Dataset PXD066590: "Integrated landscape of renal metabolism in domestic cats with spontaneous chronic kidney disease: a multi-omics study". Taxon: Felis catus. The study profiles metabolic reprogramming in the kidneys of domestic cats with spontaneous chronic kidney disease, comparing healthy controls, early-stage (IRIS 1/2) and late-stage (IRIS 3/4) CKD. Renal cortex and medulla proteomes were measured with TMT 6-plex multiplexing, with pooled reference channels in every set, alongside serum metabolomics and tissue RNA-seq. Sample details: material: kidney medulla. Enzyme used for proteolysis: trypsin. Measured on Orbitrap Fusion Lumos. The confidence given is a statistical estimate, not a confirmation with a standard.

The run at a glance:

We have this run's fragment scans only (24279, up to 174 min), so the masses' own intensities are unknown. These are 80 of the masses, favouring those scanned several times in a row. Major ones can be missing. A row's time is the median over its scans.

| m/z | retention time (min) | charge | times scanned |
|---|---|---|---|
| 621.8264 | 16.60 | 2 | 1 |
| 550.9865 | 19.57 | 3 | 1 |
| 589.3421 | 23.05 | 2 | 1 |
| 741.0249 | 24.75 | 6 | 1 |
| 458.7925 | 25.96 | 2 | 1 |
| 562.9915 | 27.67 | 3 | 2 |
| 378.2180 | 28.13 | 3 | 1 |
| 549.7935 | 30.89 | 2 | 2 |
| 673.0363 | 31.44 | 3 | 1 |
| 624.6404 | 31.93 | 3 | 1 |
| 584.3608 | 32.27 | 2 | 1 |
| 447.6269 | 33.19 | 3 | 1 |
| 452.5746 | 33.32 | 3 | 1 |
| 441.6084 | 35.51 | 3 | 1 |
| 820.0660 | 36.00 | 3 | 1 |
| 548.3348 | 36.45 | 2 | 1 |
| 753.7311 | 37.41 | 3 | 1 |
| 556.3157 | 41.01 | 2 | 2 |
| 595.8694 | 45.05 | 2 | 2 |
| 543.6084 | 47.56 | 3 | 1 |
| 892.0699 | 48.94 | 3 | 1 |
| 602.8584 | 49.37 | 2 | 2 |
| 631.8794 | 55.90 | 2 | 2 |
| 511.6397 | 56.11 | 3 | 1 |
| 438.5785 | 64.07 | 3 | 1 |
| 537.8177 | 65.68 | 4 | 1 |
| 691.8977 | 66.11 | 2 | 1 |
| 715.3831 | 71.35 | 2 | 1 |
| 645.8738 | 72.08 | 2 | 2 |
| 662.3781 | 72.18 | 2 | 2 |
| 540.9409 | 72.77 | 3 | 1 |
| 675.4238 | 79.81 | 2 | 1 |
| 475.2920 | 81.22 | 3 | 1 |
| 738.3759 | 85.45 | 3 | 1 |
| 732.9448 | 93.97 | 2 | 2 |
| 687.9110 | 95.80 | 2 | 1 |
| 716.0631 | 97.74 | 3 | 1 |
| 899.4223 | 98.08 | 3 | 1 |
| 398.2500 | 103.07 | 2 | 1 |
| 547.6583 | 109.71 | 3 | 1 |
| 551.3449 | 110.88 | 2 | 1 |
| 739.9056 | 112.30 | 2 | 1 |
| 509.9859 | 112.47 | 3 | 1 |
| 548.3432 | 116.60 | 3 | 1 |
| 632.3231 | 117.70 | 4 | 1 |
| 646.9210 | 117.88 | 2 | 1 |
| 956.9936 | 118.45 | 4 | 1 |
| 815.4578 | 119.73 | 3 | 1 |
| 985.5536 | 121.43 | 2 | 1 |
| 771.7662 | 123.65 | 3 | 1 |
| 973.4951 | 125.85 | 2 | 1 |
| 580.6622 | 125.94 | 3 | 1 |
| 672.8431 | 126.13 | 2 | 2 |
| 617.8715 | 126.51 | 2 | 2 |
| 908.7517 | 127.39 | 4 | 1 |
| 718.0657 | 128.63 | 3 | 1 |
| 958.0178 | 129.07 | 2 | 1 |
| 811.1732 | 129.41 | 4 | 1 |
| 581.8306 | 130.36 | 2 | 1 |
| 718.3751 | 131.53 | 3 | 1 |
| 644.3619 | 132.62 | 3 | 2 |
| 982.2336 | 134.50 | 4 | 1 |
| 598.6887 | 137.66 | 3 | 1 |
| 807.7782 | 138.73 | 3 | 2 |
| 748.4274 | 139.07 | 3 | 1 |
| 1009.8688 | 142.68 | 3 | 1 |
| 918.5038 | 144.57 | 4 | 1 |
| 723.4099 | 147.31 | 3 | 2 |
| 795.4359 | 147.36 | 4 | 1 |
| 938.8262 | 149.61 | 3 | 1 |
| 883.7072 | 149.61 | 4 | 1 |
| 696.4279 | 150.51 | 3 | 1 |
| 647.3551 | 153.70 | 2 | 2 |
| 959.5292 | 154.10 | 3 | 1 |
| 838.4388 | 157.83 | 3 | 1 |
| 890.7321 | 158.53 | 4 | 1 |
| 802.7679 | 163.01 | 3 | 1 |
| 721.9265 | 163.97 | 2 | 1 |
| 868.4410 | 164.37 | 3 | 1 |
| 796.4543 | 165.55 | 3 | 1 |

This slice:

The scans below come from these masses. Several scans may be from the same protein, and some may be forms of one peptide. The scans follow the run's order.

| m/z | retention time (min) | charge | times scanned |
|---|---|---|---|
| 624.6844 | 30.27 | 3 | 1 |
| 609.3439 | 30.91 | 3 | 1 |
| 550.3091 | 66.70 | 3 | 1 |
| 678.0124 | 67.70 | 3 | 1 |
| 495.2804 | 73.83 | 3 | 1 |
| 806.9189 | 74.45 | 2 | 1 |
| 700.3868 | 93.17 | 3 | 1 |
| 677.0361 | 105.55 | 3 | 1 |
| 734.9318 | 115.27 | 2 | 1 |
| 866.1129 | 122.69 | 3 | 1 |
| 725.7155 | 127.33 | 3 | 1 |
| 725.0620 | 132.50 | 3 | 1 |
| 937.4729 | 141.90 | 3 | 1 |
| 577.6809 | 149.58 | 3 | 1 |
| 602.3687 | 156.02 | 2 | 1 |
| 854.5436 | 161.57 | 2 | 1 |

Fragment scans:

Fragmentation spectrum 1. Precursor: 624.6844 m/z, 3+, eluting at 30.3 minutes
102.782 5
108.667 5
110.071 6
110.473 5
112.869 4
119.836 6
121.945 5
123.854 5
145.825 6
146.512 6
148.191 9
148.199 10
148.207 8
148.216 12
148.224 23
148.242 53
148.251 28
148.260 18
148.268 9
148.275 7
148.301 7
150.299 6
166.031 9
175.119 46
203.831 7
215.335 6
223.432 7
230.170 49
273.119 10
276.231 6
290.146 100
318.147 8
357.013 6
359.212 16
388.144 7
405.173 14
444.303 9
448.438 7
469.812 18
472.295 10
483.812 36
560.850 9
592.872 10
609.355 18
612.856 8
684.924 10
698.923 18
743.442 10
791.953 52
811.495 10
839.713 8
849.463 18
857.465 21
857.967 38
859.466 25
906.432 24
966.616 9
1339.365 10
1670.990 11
Match: (tmt)-EIHK(tmt)PGYLAN(deam)DR, probability 99%
Peaks accounted for:
102.782 5 none
108.667 5 none
110.071 6 imm. H
110.473 5 none
112.869 4 none
119.836 6 none
121.945 5 none
123.854 5 none
145.825 6 none
146.512 6 none
148.191 9 none
148.199 10 none
148.207 8 none
148.216 12 none
148.224 23 none
148.242 53 none
148.251 28 none
148.260 18 none
148.268 9 none
148.275 7 none
148.301 7 none
150.299 6 none
166.031 9 none
175.119 46 y1+
203.831 7 none
215.335 6 none
223.432 7 none
230.170 49 tag ion
273.119 10 y2-NH3+
276.231 6 none
290.146 100 y2+
318.147 8 internal-PGY
357.013 6 none
359.212 16 b1+
388.144 7 y3-NH3+
405.173 14 y3+
444.303 9 a2+
448.438 7 none
469.812 18 none
472.295 10 b2+
483.812 36 b4++
560.850 9 b6++
592.872 10 none
609.355 18 b3+
612.856 8 none
684.924 10 none
698.923 18 b8++
743.442 10 none
791.953 52 b10++
811.495 10 none
839.713 8 none
849.463 18 b11++
857.465 21 none
857.967 38 none
859.466 25 none
906.432 24 y8+
966.616 9 b4+
1339.365 10 none
1670.990 11 none

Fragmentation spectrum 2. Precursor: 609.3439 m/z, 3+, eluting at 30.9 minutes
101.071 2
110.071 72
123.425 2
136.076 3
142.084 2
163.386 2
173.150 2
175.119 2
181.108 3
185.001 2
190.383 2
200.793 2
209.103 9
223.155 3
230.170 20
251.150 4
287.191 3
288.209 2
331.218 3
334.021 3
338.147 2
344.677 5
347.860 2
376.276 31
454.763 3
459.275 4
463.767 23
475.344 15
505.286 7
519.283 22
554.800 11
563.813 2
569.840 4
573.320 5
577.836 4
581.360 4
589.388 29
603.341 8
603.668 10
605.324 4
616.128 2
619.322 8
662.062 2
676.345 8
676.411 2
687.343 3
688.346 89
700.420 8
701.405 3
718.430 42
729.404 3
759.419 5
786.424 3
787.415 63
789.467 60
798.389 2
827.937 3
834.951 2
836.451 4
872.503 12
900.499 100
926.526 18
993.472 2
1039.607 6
Match: (tmt)-TQNDVLHAENVK(tmt), probability 99%
Peaks accounted for:
101.071 2 imm. Q
110.071 72 imm. H
123.425 2 none
136.076 3 none
142.084 2 none
163.386 2 none
173.150 2 none
175.119 2 none
181.108 3 internal-HA-CO
185.001 2 none
190.383 2 none
200.793 2 none
209.103 9 internal-HA
223.155 3 internal-LH-CO
230.170 20 tag ion
251.150 4 internal-LH
287.191 3 none
288.209 2 none
331.218 3 b1+
334.021 3 none
338.147 2 internal-HAE
344.677 5 none
347.860 2 none
376.276 31 y1+
454.763 3 y6-H2O++
459.275 4 b2+
463.767 23 y6++
475.344 15 y2+
505.286 7 none
519.283 22 b7++
554.800 11 b8++
563.813 2 none
569.840 4 y8++
573.320 5 b3+
577.836 4 none
581.360 4 none
589.388 29 y3+
603.341 8 parent-H2O+++
603.668 10 parent-NH3+++
605.324 4 none
616.128 2 none
619.322 8 b9++
662.062 2 none
676.345 8 b10++
676.411 2 none
687.343 3 none
688.346 89 b4+
700.420 8 y4-H2O+
701.405 3 y4-NH3+
718.430 42 y4+
729.404 3 none
759.419 5 a5+
786.424 3 none
787.415 63 b5+
789.467 60 y5+
798.389 2 none
827.937 3 none
834.951 2 none
836.451 4 none
872.503 12 a6+
900.499 100 b6+
926.526 18 y6+
993.472 2 none
1039.607 6 y7+

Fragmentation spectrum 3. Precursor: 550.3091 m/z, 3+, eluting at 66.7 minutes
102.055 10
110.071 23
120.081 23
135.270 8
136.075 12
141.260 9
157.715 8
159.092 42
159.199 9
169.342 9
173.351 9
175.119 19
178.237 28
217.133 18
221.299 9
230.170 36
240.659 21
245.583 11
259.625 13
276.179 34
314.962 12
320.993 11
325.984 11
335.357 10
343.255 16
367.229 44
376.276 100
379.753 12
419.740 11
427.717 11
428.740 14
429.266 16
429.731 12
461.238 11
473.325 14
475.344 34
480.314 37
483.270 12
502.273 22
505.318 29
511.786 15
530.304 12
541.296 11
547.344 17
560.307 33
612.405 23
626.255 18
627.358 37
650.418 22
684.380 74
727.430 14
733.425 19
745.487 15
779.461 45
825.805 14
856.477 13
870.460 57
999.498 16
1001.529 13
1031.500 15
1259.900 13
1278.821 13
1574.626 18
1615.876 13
Match: (tmt)-HLAVEWGPQNIR, probability 99%
Peaks accounted for:
102.055 10 imm. E
110.071 23 imm. H
120.081 23 none
135.270 8 none
136.075 12 none
141.260 9 none
157.715 8 none
159.092 42 imm. W
159.199 9 none
169.342 9 none
173.351 9 none
175.119 19 y1+
178.237 28 none
217.133 18 none
221.299 9 none
230.170 36 tag ion
240.659 21 b2++
245.583 11 none
259.625 13 none
276.179 34 b3++
314.962 12 none
320.993 11 none
325.984 11 none
335.357 10 none
343.255 16 none
367.229 44 b1+
376.276 100 none
379.753 12 none
419.740 11 none
427.717 11 none
428.740 14 none
429.266 16 none
429.731 12 none
461.238 11 none
473.325 14 none
475.344 34 none
480.314 37 b2+
483.270 12 b6++
502.273 22 none
505.318 29 none
511.786 15 b7++
530.304 12 y4+
541.296 11 none
547.344 17 none
560.307 33 b8++
612.405 23 none
626.255 18 none
627.358 37 y5+
650.418 22 b4+
684.380 74 y6+
727.430 14 none
733.425 19 none
745.487 15 none
779.461 45 b5+
825.805 14 none
856.477 13 none
870.460 57 y7+
999.498 16 y8+
1001.529 13 none
1031.500 15 none
1259.900 13 none
1278.821 13 none
1574.626 18 none
1615.876 13 none

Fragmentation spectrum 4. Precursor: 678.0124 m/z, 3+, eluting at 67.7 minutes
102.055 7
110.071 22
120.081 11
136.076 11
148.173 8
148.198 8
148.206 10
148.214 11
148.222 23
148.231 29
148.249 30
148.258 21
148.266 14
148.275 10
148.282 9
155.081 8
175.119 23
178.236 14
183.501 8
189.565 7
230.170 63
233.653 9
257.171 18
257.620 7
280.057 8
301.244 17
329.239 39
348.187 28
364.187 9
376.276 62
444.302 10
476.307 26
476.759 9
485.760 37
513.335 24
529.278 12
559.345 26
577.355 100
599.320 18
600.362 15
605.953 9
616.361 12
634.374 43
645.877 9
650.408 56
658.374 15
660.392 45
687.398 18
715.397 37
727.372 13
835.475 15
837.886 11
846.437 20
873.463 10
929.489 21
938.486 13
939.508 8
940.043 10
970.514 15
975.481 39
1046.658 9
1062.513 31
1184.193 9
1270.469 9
Match: (tmt)-IWEGMESPGESSHK(tmt), probability 99%
Peaks accounted for:
102.055 7 imm. E
110.071 22 imm. H
120.081 11 none
136.076 11 none
148.173 8 none
148.198 8 none
148.206 10 none
148.214 11 none
148.222 23 none
148.231 29 none
148.249 30 none
148.258 21 none
148.266 14 none
148.275 10 none
148.282 9 none
155.081 8 none
175.119 23 none
178.236 14 none
183.501 8 none
189.565 7 none
230.170 63 tag ion
233.653 9 none
257.171 18 y2++
257.620 7 none
280.057 8 none
301.244 17 none
329.239 39 none
348.187 28 none
364.187 9 none
376.276 62 y1+
444.302 10 none
476.307 26 none
476.759 9 y7-H2O++
485.760 37 y7++
513.335 24 y2+
529.278 12 y8++
559.345 26 none
577.355 100 none
599.320 18 none
600.362 15 y3+
605.953 9 none
616.361 12 none
634.374 43 none
645.877 9 none
650.408 56 none
658.374 15 b3+
660.392 45 none
687.398 18 y4+
715.397 37 b4+
727.372 13 none
835.475 15 none
837.886 11 none
846.437 20 b5+
873.463 10 y6+
929.489 21 none
938.486 13 none
939.508 8 none
940.043 10 none
970.514 15 y7+
975.481 39 b6+
1046.658 9 none
1062.513 31 b7+
1184.193 9 none
1270.469 9 none

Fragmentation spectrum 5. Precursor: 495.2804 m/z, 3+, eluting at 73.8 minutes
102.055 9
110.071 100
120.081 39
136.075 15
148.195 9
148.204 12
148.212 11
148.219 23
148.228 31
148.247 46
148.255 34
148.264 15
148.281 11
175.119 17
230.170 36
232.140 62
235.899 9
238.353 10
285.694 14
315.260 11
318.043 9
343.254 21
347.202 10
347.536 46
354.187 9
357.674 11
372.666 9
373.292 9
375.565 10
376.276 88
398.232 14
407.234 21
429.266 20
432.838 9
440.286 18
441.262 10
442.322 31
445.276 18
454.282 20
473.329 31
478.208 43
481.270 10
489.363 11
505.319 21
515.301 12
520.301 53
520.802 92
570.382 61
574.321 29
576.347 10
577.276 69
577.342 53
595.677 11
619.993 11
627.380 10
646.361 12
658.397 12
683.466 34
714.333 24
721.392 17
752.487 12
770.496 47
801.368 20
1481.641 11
Match: (tmt)-IVQLSHVMDGR, probability 99%
Peaks accounted for:
102.055 9 none
110.071 100 imm. H
120.081 39 none
136.075 15 none
148.195 9 none
148.204 12 none
148.212 11 none
148.219 23 none
148.228 31 none
148.247 46 none
148.255 34 none
148.264 15 none
148.281 11 none
175.119 17 y1+
230.170 36 tag ion
232.140 62 y2+
235.899 9 none
238.353 10 none
285.694 14 none
315.260 11 a1+
318.043 9 none
343.254 21 b1+
347.202 10 none
347.536 46 none
354.187 9 none
357.674 11 y6++
372.666 9 none
373.292 9 none
375.565 10 none
376.276 88 none
398.232 14 none
407.234 21 none
429.266 20 none
432.838 9 none
440.286 18 none
441.262 10 none
442.322 31 b2+
445.276 18 b6-H2O++
454.282 20 b6++
473.329 31 none
478.208 43 y4+
481.270 10 none
489.363 11 none
505.319 21 none
515.301 12 none
520.301 53 none
520.802 92 none
570.382 61 b3+
574.321 29 none
576.347 10 none
577.276 69 y5+
577.342 53 none
595.677 11 none
619.993 11 none
627.380 10 none
646.361 12 b10-H2O++
658.397 12 none
683.466 34 b4+
714.333 24 y6+
721.392 17 none
752.487 12 b5-H2O+
770.496 47 b5+
801.368 20 y7+
1481.641 11 none

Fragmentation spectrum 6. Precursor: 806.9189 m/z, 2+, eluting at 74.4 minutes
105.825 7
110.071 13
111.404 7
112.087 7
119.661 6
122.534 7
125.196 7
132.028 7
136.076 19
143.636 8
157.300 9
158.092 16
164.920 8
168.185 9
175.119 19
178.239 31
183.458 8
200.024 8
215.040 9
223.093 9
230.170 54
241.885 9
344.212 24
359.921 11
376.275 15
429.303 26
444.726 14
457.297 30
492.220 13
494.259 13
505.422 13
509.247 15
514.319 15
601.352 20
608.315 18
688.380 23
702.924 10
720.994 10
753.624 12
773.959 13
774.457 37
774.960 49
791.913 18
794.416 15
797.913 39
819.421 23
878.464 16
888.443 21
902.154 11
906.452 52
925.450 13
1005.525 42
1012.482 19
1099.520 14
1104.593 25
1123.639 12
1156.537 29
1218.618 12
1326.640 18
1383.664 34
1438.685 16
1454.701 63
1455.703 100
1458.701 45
Match: (tmt)-GGLGSSMSVVGGYGR, probability 99%
Peaks accounted for:
105.825 7 none
110.071 13 none
111.404 7 none
112.087 7 imm. R-NH3
119.661 6 none
122.534 7 none
125.196 7 none
132.028 7 none
136.076 19 imm. Y
143.636 8 none
157.300 9 none
158.092 16 y1-NH3+
164.920 8 none
168.185 9 none
175.119 19 y1+
178.239 31 none
183.458 8 none
200.024 8 none
215.040 9 none
223.093 9 none
230.170 54 tag ion
241.885 9 none
344.212 24 b2+
359.921 11 none
376.275 15 none
429.303 26 a3+
444.726 14 none
457.297 30 b3+
492.220 13 y5-NH3+
494.259 13 none
505.422 13 none
509.247 15 y5+
514.319 15 b4+
601.352 20 b5+
608.315 18 y6+
688.380 23 b6+
702.924 10 none
720.994 10 none
753.624 12 none
773.959 13 none
774.457 37 none
774.960 49 none
791.913 18 none
794.416 15 y8+
797.913 39 parent-H2O++
819.421 23 b7+
878.464 16 a8+
888.443 21 b8-H2O+
902.154 11 none
906.452 52 b8+
925.450 13 y9+
1005.525 42 b9+
1012.482 19 y10+
1099.520 14 y11+
1104.593 25 b10+
1123.639 12 none
1156.537 29 y12+
1218.618 12 b12+
1326.640 18 y14+
1383.664 34 none
1438.685 16 none
1454.701 63 none
1455.703 100 none
1458.701 45 none

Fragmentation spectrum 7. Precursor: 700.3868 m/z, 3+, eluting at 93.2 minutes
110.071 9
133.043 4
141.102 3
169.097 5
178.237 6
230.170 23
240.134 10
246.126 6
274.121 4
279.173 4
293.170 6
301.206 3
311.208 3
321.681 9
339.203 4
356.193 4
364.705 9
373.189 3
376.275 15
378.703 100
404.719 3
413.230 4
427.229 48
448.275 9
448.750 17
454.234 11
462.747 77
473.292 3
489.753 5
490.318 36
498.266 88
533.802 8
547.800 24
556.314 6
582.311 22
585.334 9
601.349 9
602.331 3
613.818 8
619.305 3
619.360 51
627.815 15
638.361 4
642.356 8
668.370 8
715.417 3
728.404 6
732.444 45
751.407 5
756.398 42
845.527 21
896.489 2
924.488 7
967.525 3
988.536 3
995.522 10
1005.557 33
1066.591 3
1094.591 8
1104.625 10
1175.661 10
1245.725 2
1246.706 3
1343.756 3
Match: (tmt)-AFHGNPAAVC(cam)LLENK(tmt), probability 99%
Peaks accounted for:
110.071 9 imm. H
133.043 4 imm. C(cam)
141.102 3 internal-PA-CO
169.097 5 internal-PA
178.237 6 none
230.170 23 tag ion
240.134 10 internal-PAA
246.126 6 internal-C(cam)L-CO
274.121 4 internal-C(cam)L
279.173 4 none
293.170 6 b3++
301.206 3 b1+
311.208 3 none
321.681 9 b4++
339.203 4 internal-PAAV
356.193 4 none
364.705 9 none
373.189 3 internal-VC(cam)L
376.275 15 y1+
378.703 100 b5++
404.719 3 none
413.230 4 none
427.229 48 b6++
448.275 9 b2+
448.750 17 none
454.234 11 b7-NH3++
462.747 77 b7++
473.292 3 y2-NH3+
489.753 5 b8-NH3++
490.318 36 y2+
498.266 88 b8++
533.802 8 none
547.800 24 b9++
556.314 6 none
582.311 22 none
585.334 9 b3+
601.349 9 y3-H2O+
602.331 3 y3-NH3+
613.818 8 none
619.305 3 b10-NH3++
619.360 51 y3+
627.815 15 b10++
638.361 4 none
642.356 8 b4+
668.370 8 none
715.417 3 y4-NH3+
728.404 6 a5+
732.444 45 y4+
751.407 5 none
756.398 42 b5+
845.527 21 y5+
896.489 2 a7+
924.488 7 b7+
967.525 3 a8+
988.536 3 y6-NH3+
995.522 10 b8+
1005.557 33 y6+
1066.591 3 a9+
1094.591 8 b9+
1104.625 10 y7+
1175.661 10 y8+
1245.725 2 none
1246.706 3 y9+
1343.756 3 y10+

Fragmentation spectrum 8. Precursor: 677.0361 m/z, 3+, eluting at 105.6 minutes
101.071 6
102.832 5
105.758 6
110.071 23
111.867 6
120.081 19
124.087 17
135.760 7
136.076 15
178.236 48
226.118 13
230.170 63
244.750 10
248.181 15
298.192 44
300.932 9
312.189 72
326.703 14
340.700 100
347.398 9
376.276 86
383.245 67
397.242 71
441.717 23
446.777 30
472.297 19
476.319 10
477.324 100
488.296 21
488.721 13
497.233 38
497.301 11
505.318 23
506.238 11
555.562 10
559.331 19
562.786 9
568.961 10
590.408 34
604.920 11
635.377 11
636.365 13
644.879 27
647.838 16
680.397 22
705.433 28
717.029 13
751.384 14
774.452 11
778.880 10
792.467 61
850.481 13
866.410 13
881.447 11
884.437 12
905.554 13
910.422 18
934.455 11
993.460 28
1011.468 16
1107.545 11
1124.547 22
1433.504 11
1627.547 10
Match: NGGLGHM(ox)NITLLSDLTK(tmt), probability 99%
Peaks accounted for:
101.071 6 none
102.832 5 none
105.758 6 none
110.071 23 imm. H
111.867 6 none
120.081 19 none
124.087 17 none
135.760 7 none
136.076 15 none
178.236 48 none
226.118 13 none
230.170 63 tag ion
244.750 10 none
248.181 15 none
298.192 44 none
300.932 9 none
312.189 72 none
326.703 14 none
340.700 100 none
347.398 9 none
376.276 86 y1+
383.245 67 none
397.242 71 none
441.717 23 none
446.777 30 none
472.297 19 none
476.319 10 none
477.324 100 y2+
488.296 21 none
488.721 13 none
497.233 38 b10-H2O++
497.301 11 none
505.318 23 none
506.238 11 b10++
555.562 10 none
559.331 19 none
562.786 9 b11++
568.961 10 none
590.408 34 y3+
604.920 11 none
635.377 11 none
636.365 13 none
644.879 27 none
647.838 16 none
680.397 22 none
705.433 28 y4+
717.029 13 none
751.384 14 none
774.452 11 y5-H2O+
778.880 10 none
792.467 61 y5+
850.481 13 none
866.410 13 none
881.447 11 none
884.437 12 none
905.554 13 y6+
910.422 18 b9+
934.455 11 none
993.460 28 b10-H2O+
1011.468 16 b10+
1107.545 11 none
1124.547 22 b11+
1433.504 11 none
1627.547 10 none

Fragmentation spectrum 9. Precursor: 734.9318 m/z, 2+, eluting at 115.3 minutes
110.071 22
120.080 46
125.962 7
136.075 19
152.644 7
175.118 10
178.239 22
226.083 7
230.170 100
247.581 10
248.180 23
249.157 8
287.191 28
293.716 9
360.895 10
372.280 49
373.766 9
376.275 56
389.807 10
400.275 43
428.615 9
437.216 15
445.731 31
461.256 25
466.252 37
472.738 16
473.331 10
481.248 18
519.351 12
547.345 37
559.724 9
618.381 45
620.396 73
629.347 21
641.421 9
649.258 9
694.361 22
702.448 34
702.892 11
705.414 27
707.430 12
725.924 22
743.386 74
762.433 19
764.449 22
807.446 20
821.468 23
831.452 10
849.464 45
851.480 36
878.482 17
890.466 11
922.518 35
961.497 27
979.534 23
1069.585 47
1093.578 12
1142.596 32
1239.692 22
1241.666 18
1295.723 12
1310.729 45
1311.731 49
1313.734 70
Match: (tmt)-GIFASGSPFK(tmt), probability 99%
Peaks accounted for:
110.071 22 none
120.080 46 imm. F
125.962 7 none
136.075 19 none
152.644 7 none
175.118 10 none
178.239 22 none
226.083 7 none
230.170 100 tag ion
247.581 10 none
248.180 23 none
249.157 8 none
287.191 28 b1+
293.716 9 none
360.895 10 none
372.280 49 a2+
373.766 9 none
376.275 56 y1+
389.807 10 none
400.275 43 b2+
428.615 9 none
437.216 15 none
445.731 31 none
461.256 25 none
466.252 37 none
472.738 16 none
473.331 10 none
481.248 18 none
519.351 12 a3+
547.345 37 b3+
559.724 9 none
618.381 45 b4+
620.396 73 y3+
629.347 21 none
641.421 9 none
649.258 9 none
694.361 22 none
702.448 34 none
702.892 11 none
705.414 27 b5+
707.430 12 y4+
725.924 22 parent-H2O++
743.386 74 none
762.433 19 b6+
764.449 22 y5+
807.446 20 none
821.468 23 a7+
831.452 10 b7-H2O+
849.464 45 b7+
851.480 36 y6+
878.482 17 none
890.466 11 none
922.518 35 y7+
961.497 27 none
979.534 23 none
1069.585 47 y8+
1093.578 12 b9+
1142.596 32 none
1239.692 22 none
1241.666 18 none
1295.723 12 none
1310.729 45 none
1311.731 49 none
1313.734 70 none

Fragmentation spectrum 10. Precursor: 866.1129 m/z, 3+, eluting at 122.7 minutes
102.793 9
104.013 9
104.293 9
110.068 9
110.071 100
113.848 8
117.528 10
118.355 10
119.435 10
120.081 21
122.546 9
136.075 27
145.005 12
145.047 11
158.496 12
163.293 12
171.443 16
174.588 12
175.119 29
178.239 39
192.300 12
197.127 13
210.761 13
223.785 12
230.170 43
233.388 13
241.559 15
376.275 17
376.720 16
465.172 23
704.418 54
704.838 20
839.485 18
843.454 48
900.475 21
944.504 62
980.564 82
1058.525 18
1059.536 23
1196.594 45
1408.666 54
Match: (tmt)-VDLFYLHAPDHDTPVEETLR, probability 90%
Peaks accounted for:
102.793 9 none
104.013 9 none
104.293 9 none
110.068 9 none
110.071 100 imm. H
113.848 8 none
117.528 10 none
118.355 10 none
119.435 10 none
120.081 21 imm. F
122.546 9 none
136.075 27 imm. Y
145.005 12 none
145.047 11 none
158.496 12 none
163.293 12 none
171.443 16 none
174.588 12 none
175.119 29 y1+
178.239 39 none
192.300 12 none
197.127 13 internal-PV
210.761 13 none
223.785 12 none
230.170 43 tag ion
233.388 13 none
241.559 15 none
376.275 17 none
376.720 16 none
465.172 23 internal-PDHD
704.418 54 b4+
704.838 20 y12++
839.485 18 none
843.454 48 y7+
900.475 21 none
944.504 62 y8+
980.564 82 b6+
1058.525 18 none
1059.536 23 y9+
1196.594 45 y10+
1408.666 54 y12+

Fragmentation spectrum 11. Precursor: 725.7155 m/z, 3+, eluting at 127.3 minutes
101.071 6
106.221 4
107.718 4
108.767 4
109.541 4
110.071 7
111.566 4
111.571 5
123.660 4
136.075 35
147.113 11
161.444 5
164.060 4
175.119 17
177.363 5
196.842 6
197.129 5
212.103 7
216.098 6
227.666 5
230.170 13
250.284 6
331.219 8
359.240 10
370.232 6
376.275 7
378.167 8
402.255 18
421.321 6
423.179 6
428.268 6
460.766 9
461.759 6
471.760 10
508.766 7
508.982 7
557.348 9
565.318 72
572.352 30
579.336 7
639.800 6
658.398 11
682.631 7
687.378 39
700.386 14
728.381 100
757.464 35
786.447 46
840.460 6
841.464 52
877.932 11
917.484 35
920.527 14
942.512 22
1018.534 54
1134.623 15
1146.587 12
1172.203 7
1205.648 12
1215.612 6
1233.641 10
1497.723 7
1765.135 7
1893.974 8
Match: (tmt)-TAYYLTSQTMVDNVALR, probability 99%
Peaks accounted for:
101.071 6 imm. Q
106.221 4 none
107.718 4 none
108.767 4 none
109.541 4 none
110.071 7 none
111.566 4 none
111.571 5 none
123.660 4 none
136.075 35 imm. Y
147.113 11 none
161.444 5 none
164.060 4 none
175.119 17 y1+
177.363 5 none
196.842 6 none
197.129 5 none
212.103 7 none
216.098 6 internal-SQ
227.666 5 none
230.170 13 tag ion
250.284 6 none
331.219 8 b1+
359.240 10 y3+
370.232 6 none
376.275 7 none
378.167 8 none
402.255 18 b2+
421.321 6 none
423.179 6 none
428.268 6 none
460.766 9 none
461.759 6 none
471.760 10 none
508.766 7 none
508.982 7 none
557.348 9 none
565.318 72 b3+
572.352 30 y5+
579.336 7 none
639.800 6 none
658.398 11 none
682.631 7 none
687.378 39 y6+
700.386 14 a4+
728.381 100 b4+
757.464 35 none
786.447 46 y7+
840.460 6 none
841.464 52 b5+
877.932 11 none
917.484 35 y8+
920.527 14 none
942.512 22 b6+
1018.534 54 y9+
1134.623 15 none
1146.587 12 y10+
1172.203 7 none
1205.648 12 none
1215.612 6 y11-H2O+
1233.641 10 none
1497.723 7 none
1765.135 7 none
1893.974 8 none

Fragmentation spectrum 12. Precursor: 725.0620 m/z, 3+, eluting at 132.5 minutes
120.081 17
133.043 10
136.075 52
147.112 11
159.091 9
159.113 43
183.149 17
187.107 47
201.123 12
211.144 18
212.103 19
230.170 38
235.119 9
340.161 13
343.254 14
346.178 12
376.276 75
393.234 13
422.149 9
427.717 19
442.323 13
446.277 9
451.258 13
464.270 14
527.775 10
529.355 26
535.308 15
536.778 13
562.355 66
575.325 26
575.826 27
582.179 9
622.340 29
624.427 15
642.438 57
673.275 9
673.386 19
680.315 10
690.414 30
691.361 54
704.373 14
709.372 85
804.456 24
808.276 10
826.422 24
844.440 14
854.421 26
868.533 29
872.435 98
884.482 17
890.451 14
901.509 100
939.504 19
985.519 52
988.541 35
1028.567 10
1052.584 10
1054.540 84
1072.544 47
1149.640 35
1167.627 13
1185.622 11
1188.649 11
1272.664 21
Match: (tmt)-YAASSYLSLSPNQWK(tmt), probability 99%
Peaks accounted for:
120.081 17 none
133.043 10 none
136.075 52 imm. Y
147.112 11 none
159.091 9 imm. W
159.113 43 none
183.149 17 none
187.107 47 none
201.123 12 internal-LS
211.144 18 none
212.103 19 internal-PN
230.170 38 tag ion
235.119 9 none
340.161 13 internal-PNQ
343.254 14 none
346.178 12 none
376.276 75 y1+
393.234 13 b1+
422.149 9 none
427.717 19 none
442.323 13 none
446.277 9 none
451.258 13 y5++
464.270 14 b2+
527.775 10 none
529.355 26 none
535.308 15 b3+
536.778 13 none
562.355 66 y2+
575.325 26 none
575.826 27 none
582.179 9 none
622.340 29 b4+
624.427 15 none
642.438 57 none
673.275 9 none
673.386 19 y3-NH3+
680.315 10 none
690.414 30 y3+
691.361 54 b5-H2O+
704.373 14 none
709.372 85 b5+
804.456 24 y4+
808.276 10 none
826.422 24 none
844.440 14 a6+
854.421 26 b6-H2O+
868.533 29 none
872.435 98 b6+
884.482 17 y5-NH3+
890.451 14 none
901.509 100 y5+
939.504 19 none
985.519 52 b7+
988.541 35 y6+
1028.567 10 none
1052.584 10 none
1054.540 84 b8-H2O+
1072.544 47 b8+
1149.640 35 none
1167.627 13 b9-H2O+
1185.622 11 none
1188.649 11 y8+
1272.664 21 b10+

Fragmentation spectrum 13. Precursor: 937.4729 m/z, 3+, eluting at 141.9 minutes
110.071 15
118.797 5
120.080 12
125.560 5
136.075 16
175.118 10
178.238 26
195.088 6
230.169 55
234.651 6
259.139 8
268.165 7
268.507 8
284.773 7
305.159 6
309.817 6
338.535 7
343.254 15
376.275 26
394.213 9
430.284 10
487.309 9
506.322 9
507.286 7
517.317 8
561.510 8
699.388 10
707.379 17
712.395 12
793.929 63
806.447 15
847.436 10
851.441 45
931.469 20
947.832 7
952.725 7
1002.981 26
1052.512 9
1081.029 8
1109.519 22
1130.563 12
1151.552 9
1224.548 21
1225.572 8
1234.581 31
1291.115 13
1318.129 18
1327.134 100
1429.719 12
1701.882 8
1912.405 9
Match: (tmt)-LSSSENFDDYMK(tmt)EVGVGFATR, probability 99%
Peaks accounted for:
110.071 15 none
118.797 5 none
120.080 12 imm. F
125.560 5 none
136.075 16 imm. Y
175.118 10 y1+
178.238 26 none
195.088 6 none
230.169 55 tag ion
234.651 6 none
259.139 8 y2-NH3+
268.165 7 none
268.507 8 none
284.773 7 none
305.159 6 none
309.817 6 none
338.535 7 none
343.254 15 b1+
376.275 26 none
394.213 9 none
430.284 10 b2+
487.309 9 internal-K(tmt)E
506.322 9 none
507.286 7 none
517.317 8 b3+
561.510 8 none
699.388 10 none
707.379 17 y7+
712.395 12 y11++
793.929 63 y12++
806.447 15 y8+
847.436 10 b6+
851.441 45 y13++
931.469 20 parent-H2O+++
947.832 7 none
952.725 7 none
1002.981 26 b13++
1052.512 9 b14++
1081.029 8 b15++
1109.519 22 b8+
1130.563 12 b16++
1151.552 9 none
1224.548 21 b9+
1225.572 8 y20-H2O++
1234.581 31 y20++
1291.115 13 none
1318.129 18 none
1327.134 100 none
1429.719 12 none
1701.882 8 y13+
1912.405 9 none

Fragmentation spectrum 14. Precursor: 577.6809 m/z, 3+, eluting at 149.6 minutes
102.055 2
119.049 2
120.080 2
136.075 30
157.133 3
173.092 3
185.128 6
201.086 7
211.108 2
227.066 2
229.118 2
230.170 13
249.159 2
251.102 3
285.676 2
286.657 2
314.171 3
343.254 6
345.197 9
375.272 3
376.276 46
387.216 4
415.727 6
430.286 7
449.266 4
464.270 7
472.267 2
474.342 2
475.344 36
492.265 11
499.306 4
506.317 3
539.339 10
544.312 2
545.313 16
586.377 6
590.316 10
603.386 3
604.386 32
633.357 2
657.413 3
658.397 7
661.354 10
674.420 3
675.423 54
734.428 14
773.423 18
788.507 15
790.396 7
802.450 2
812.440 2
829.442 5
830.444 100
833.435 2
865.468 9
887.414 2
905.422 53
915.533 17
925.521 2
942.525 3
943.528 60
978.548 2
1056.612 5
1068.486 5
Match: (tmt)-SLDLDGIIAEVK(tmt), probability 99%
Peaks accounted for:
102.055 2 imm. E
119.049 2 none
120.080 2 none
136.075 30 none
157.133 3 internal-IA-CO
173.092 3 internal-AE-CO
185.128 6 internal-IA
201.086 7 internal-AE
211.108 2 none
227.066 2 none
229.118 2 internal-LD
230.170 13 tag ion
249.159 2 none
251.102 3 none
285.676 2 none
286.657 2 none
314.171 3 internal-IAE
343.254 6 none
345.197 9 none
375.272 3 none
376.276 46 y1+
387.216 4 none
415.727 6 none
430.286 7 b2+
449.266 4 none
464.270 7 none
472.267 2 none
474.342 2 none
475.344 36 y2+
492.265 11 none
499.306 4 none
506.317 3 none
539.339 10 none
544.312 2 none
545.313 16 b3+
586.377 6 y3-H2O+
590.316 10 none
603.386 3 none
604.386 32 y3+
633.357 2 none
657.413 3 y4-H2O+
658.397 7 b4+
661.354 10 none
674.420 3 none
675.423 54 y4+
734.428 14 none
773.423 18 b5+
788.507 15 y5+
790.396 7 none
802.450 2 a6+
812.440 2 b6-H2O+
829.442 5 none
830.444 100 b6+
833.435 2 none
865.468 9 none
887.414 2 none
905.422 53 none
915.533 17 a7+
925.521 2 b7-H2O+
942.525 3 none
943.528 60 b7+
978.548 2 none
1056.612 5 b8+
1068.486 5 none

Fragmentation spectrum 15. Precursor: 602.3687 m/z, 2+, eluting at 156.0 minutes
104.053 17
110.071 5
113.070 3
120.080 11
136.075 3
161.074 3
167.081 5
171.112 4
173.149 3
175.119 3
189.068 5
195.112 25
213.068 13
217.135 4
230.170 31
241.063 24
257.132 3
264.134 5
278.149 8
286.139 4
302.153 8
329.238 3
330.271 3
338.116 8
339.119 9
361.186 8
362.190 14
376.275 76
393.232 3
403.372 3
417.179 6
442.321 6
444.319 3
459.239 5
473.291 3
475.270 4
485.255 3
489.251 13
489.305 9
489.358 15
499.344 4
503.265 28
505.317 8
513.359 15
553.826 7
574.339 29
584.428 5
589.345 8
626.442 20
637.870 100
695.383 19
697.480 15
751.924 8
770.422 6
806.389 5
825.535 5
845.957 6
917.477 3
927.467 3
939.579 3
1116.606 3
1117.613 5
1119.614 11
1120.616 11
Match: (tmt)-VLAIAQNFV, probability 90%
Peaks accounted for:
104.053 17 none
110.071 5 none
113.070 3 none
120.080 11 imm. F
136.075 3 none
161.074 3 none
167.081 5 none
171.112 4 none
173.149 3 none
175.119 3 none
189.068 5 none
195.112 25 none
213.068 13 none
217.135 4 none
230.170 31 tag ion
241.063 24 none
257.132 3 none
264.134 5 none
278.149 8 none
286.139 4 none
302.153 8 none
329.238 3 b1+
330.271 3 none
338.116 8 none
339.119 9 none
361.186 8 y3-H2O+
362.190 14 none
376.275 76 none
393.232 3 none
403.372 3 none
417.179 6 none
442.321 6 b2+
444.319 3 none
459.239 5 none
473.291 3 none
475.270 4 none
485.255 3 none
489.251 13 none
489.305 9 none
489.358 15 none
499.344 4 none
503.265 28 none
505.317 8 none
513.359 15 b3+
553.826 7 none
574.339 29 none
584.428 5 none
589.345 8 none
626.442 20 b4+
637.870 100 none
695.383 19 none
697.480 15 b5+
751.924 8 none
770.422 6 none
806.389 5 none
825.535 5 b6+
845.957 6 none
917.477 3 none
927.467 3 none
939.579 3 b7+
1116.606 3 none
1117.613 5 none
1119.614 11 none
1120.616 11 none

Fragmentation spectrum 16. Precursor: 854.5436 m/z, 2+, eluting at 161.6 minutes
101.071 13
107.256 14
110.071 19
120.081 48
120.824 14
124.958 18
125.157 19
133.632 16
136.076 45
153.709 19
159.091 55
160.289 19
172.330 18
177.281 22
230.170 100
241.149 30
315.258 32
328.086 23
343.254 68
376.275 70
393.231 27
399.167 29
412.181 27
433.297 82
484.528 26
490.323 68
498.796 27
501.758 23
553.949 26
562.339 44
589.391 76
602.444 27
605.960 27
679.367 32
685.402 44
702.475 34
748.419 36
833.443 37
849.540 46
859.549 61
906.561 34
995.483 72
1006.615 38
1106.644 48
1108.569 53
Match: (tmt)-LFVLFGAEILK(tmt), probability 99%
Peaks accounted for:
101.071 13 none
107.256 14 none
110.071 19 none
120.081 48 imm. F
120.824 14 none
124.958 18 none
125.157 19 none
133.632 16 none
136.076 45 none
153.709 19 none
159.091 55 none
160.289 19 none
172.330 18 none
177.281 22 none
230.170 100 tag ion
241.149 30 none
315.258 32 a1+
328.086 23 none
343.254 68 b1+
376.275 70 y1+
393.231 27 none
399.167 29 none
412.181 27 none
433.297 82 none
484.528 26 none
490.323 68 b2+
498.796 27 none
501.758 23 none
553.949 26 none
562.339 44 none
589.391 76 b3+
602.444 27 y3+
605.960 27 none
679.367 32 none
685.402 44 none
702.475 34 b4+
748.419 36 none
833.443 37 none
849.540 46 b5+
859.549 61 y6+
906.561 34 b6+
995.483 72 none
1006.615 38 y7+
1106.644 48 b8+
1108.569 53 none

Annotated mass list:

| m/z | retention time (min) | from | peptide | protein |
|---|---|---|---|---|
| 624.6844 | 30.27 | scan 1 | (tmt)-EIHK(tmt)PGYLAN(deam)DR | RDX |
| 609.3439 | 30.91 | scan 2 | (tmt)-TQNDVLHAENVK(tmt) | RDX |
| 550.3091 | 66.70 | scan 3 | (tmt)-HLAVEWGPQNIR | DECR2 |
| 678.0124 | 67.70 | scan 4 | (tmt)-IWEGMESPGESSHK(tmt) | PLEKHG3 |
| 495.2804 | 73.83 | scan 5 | (tmt)-IVQLSHVMDGR | PLEKHG3 |
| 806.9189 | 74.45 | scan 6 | (tmt)-GGLGSSMSVVGGYGR | KRT8 (or a close relative) |
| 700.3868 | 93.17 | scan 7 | (tmt)-AFHGNPAAVC(cam)LLENK(tmt) | PBLD |
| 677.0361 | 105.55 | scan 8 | NGGLGHM(ox)NITLLSDLTK(tmt) | PRDX3 |
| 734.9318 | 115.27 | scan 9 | (tmt)-GIFASGSPFK(tmt) | ME3 |
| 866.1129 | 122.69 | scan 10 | (tmt)-VDLFYLHAPDHDTPVEETLR | NADP-dependent oxidoreductase domain-containing protein (A0ABI7ZPU9) |
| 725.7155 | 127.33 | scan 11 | (tmt)-TAYYLTSQTMVDNVALR | ECHDC3 |
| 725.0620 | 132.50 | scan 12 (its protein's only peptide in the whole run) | (tmt)-YAASSYLSLSPNQWK(tmt) | Ig-like domain-containing protein (A0ABI7XQU7) (rests on one peptide) |
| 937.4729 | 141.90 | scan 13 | (tmt)-LSSSENFDDYMK(tmt)EVGVGFATR | FABP4 |
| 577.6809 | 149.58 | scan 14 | (tmt)-SLDLDGIIAEVK(tmt) | KRT8 (or a close relative) |
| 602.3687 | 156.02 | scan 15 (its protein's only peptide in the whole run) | (tmt)-VLAIAQNFV | MRPL14 (rests on one peptide) |
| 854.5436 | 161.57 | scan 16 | (tmt)-LFVLFGAEILK(tmt) | TALDO1 |

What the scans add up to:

- Scans 1 and 2: 2 peptides of FERM domain-containing protein (RDX, A0ABI7XKC6). These scans cover residues 140-151 and 545-556 of its 604 residues.
- Scans 4 and 5: 2 peptides of Pleckstrin homology and RhoGEF domain containing G3 (PLEKHG3, A0ABI8A828). These scans cover residues 1047-1060 and 1137-1147 of its 1445 residues.
- Scans 6 and 14: 2 peptides of Keratin, type II cytoskeletal 8 (KRT8, A0ABI8AMH6). These scans cover residues 87-101 and 298-309 of its 528 residues.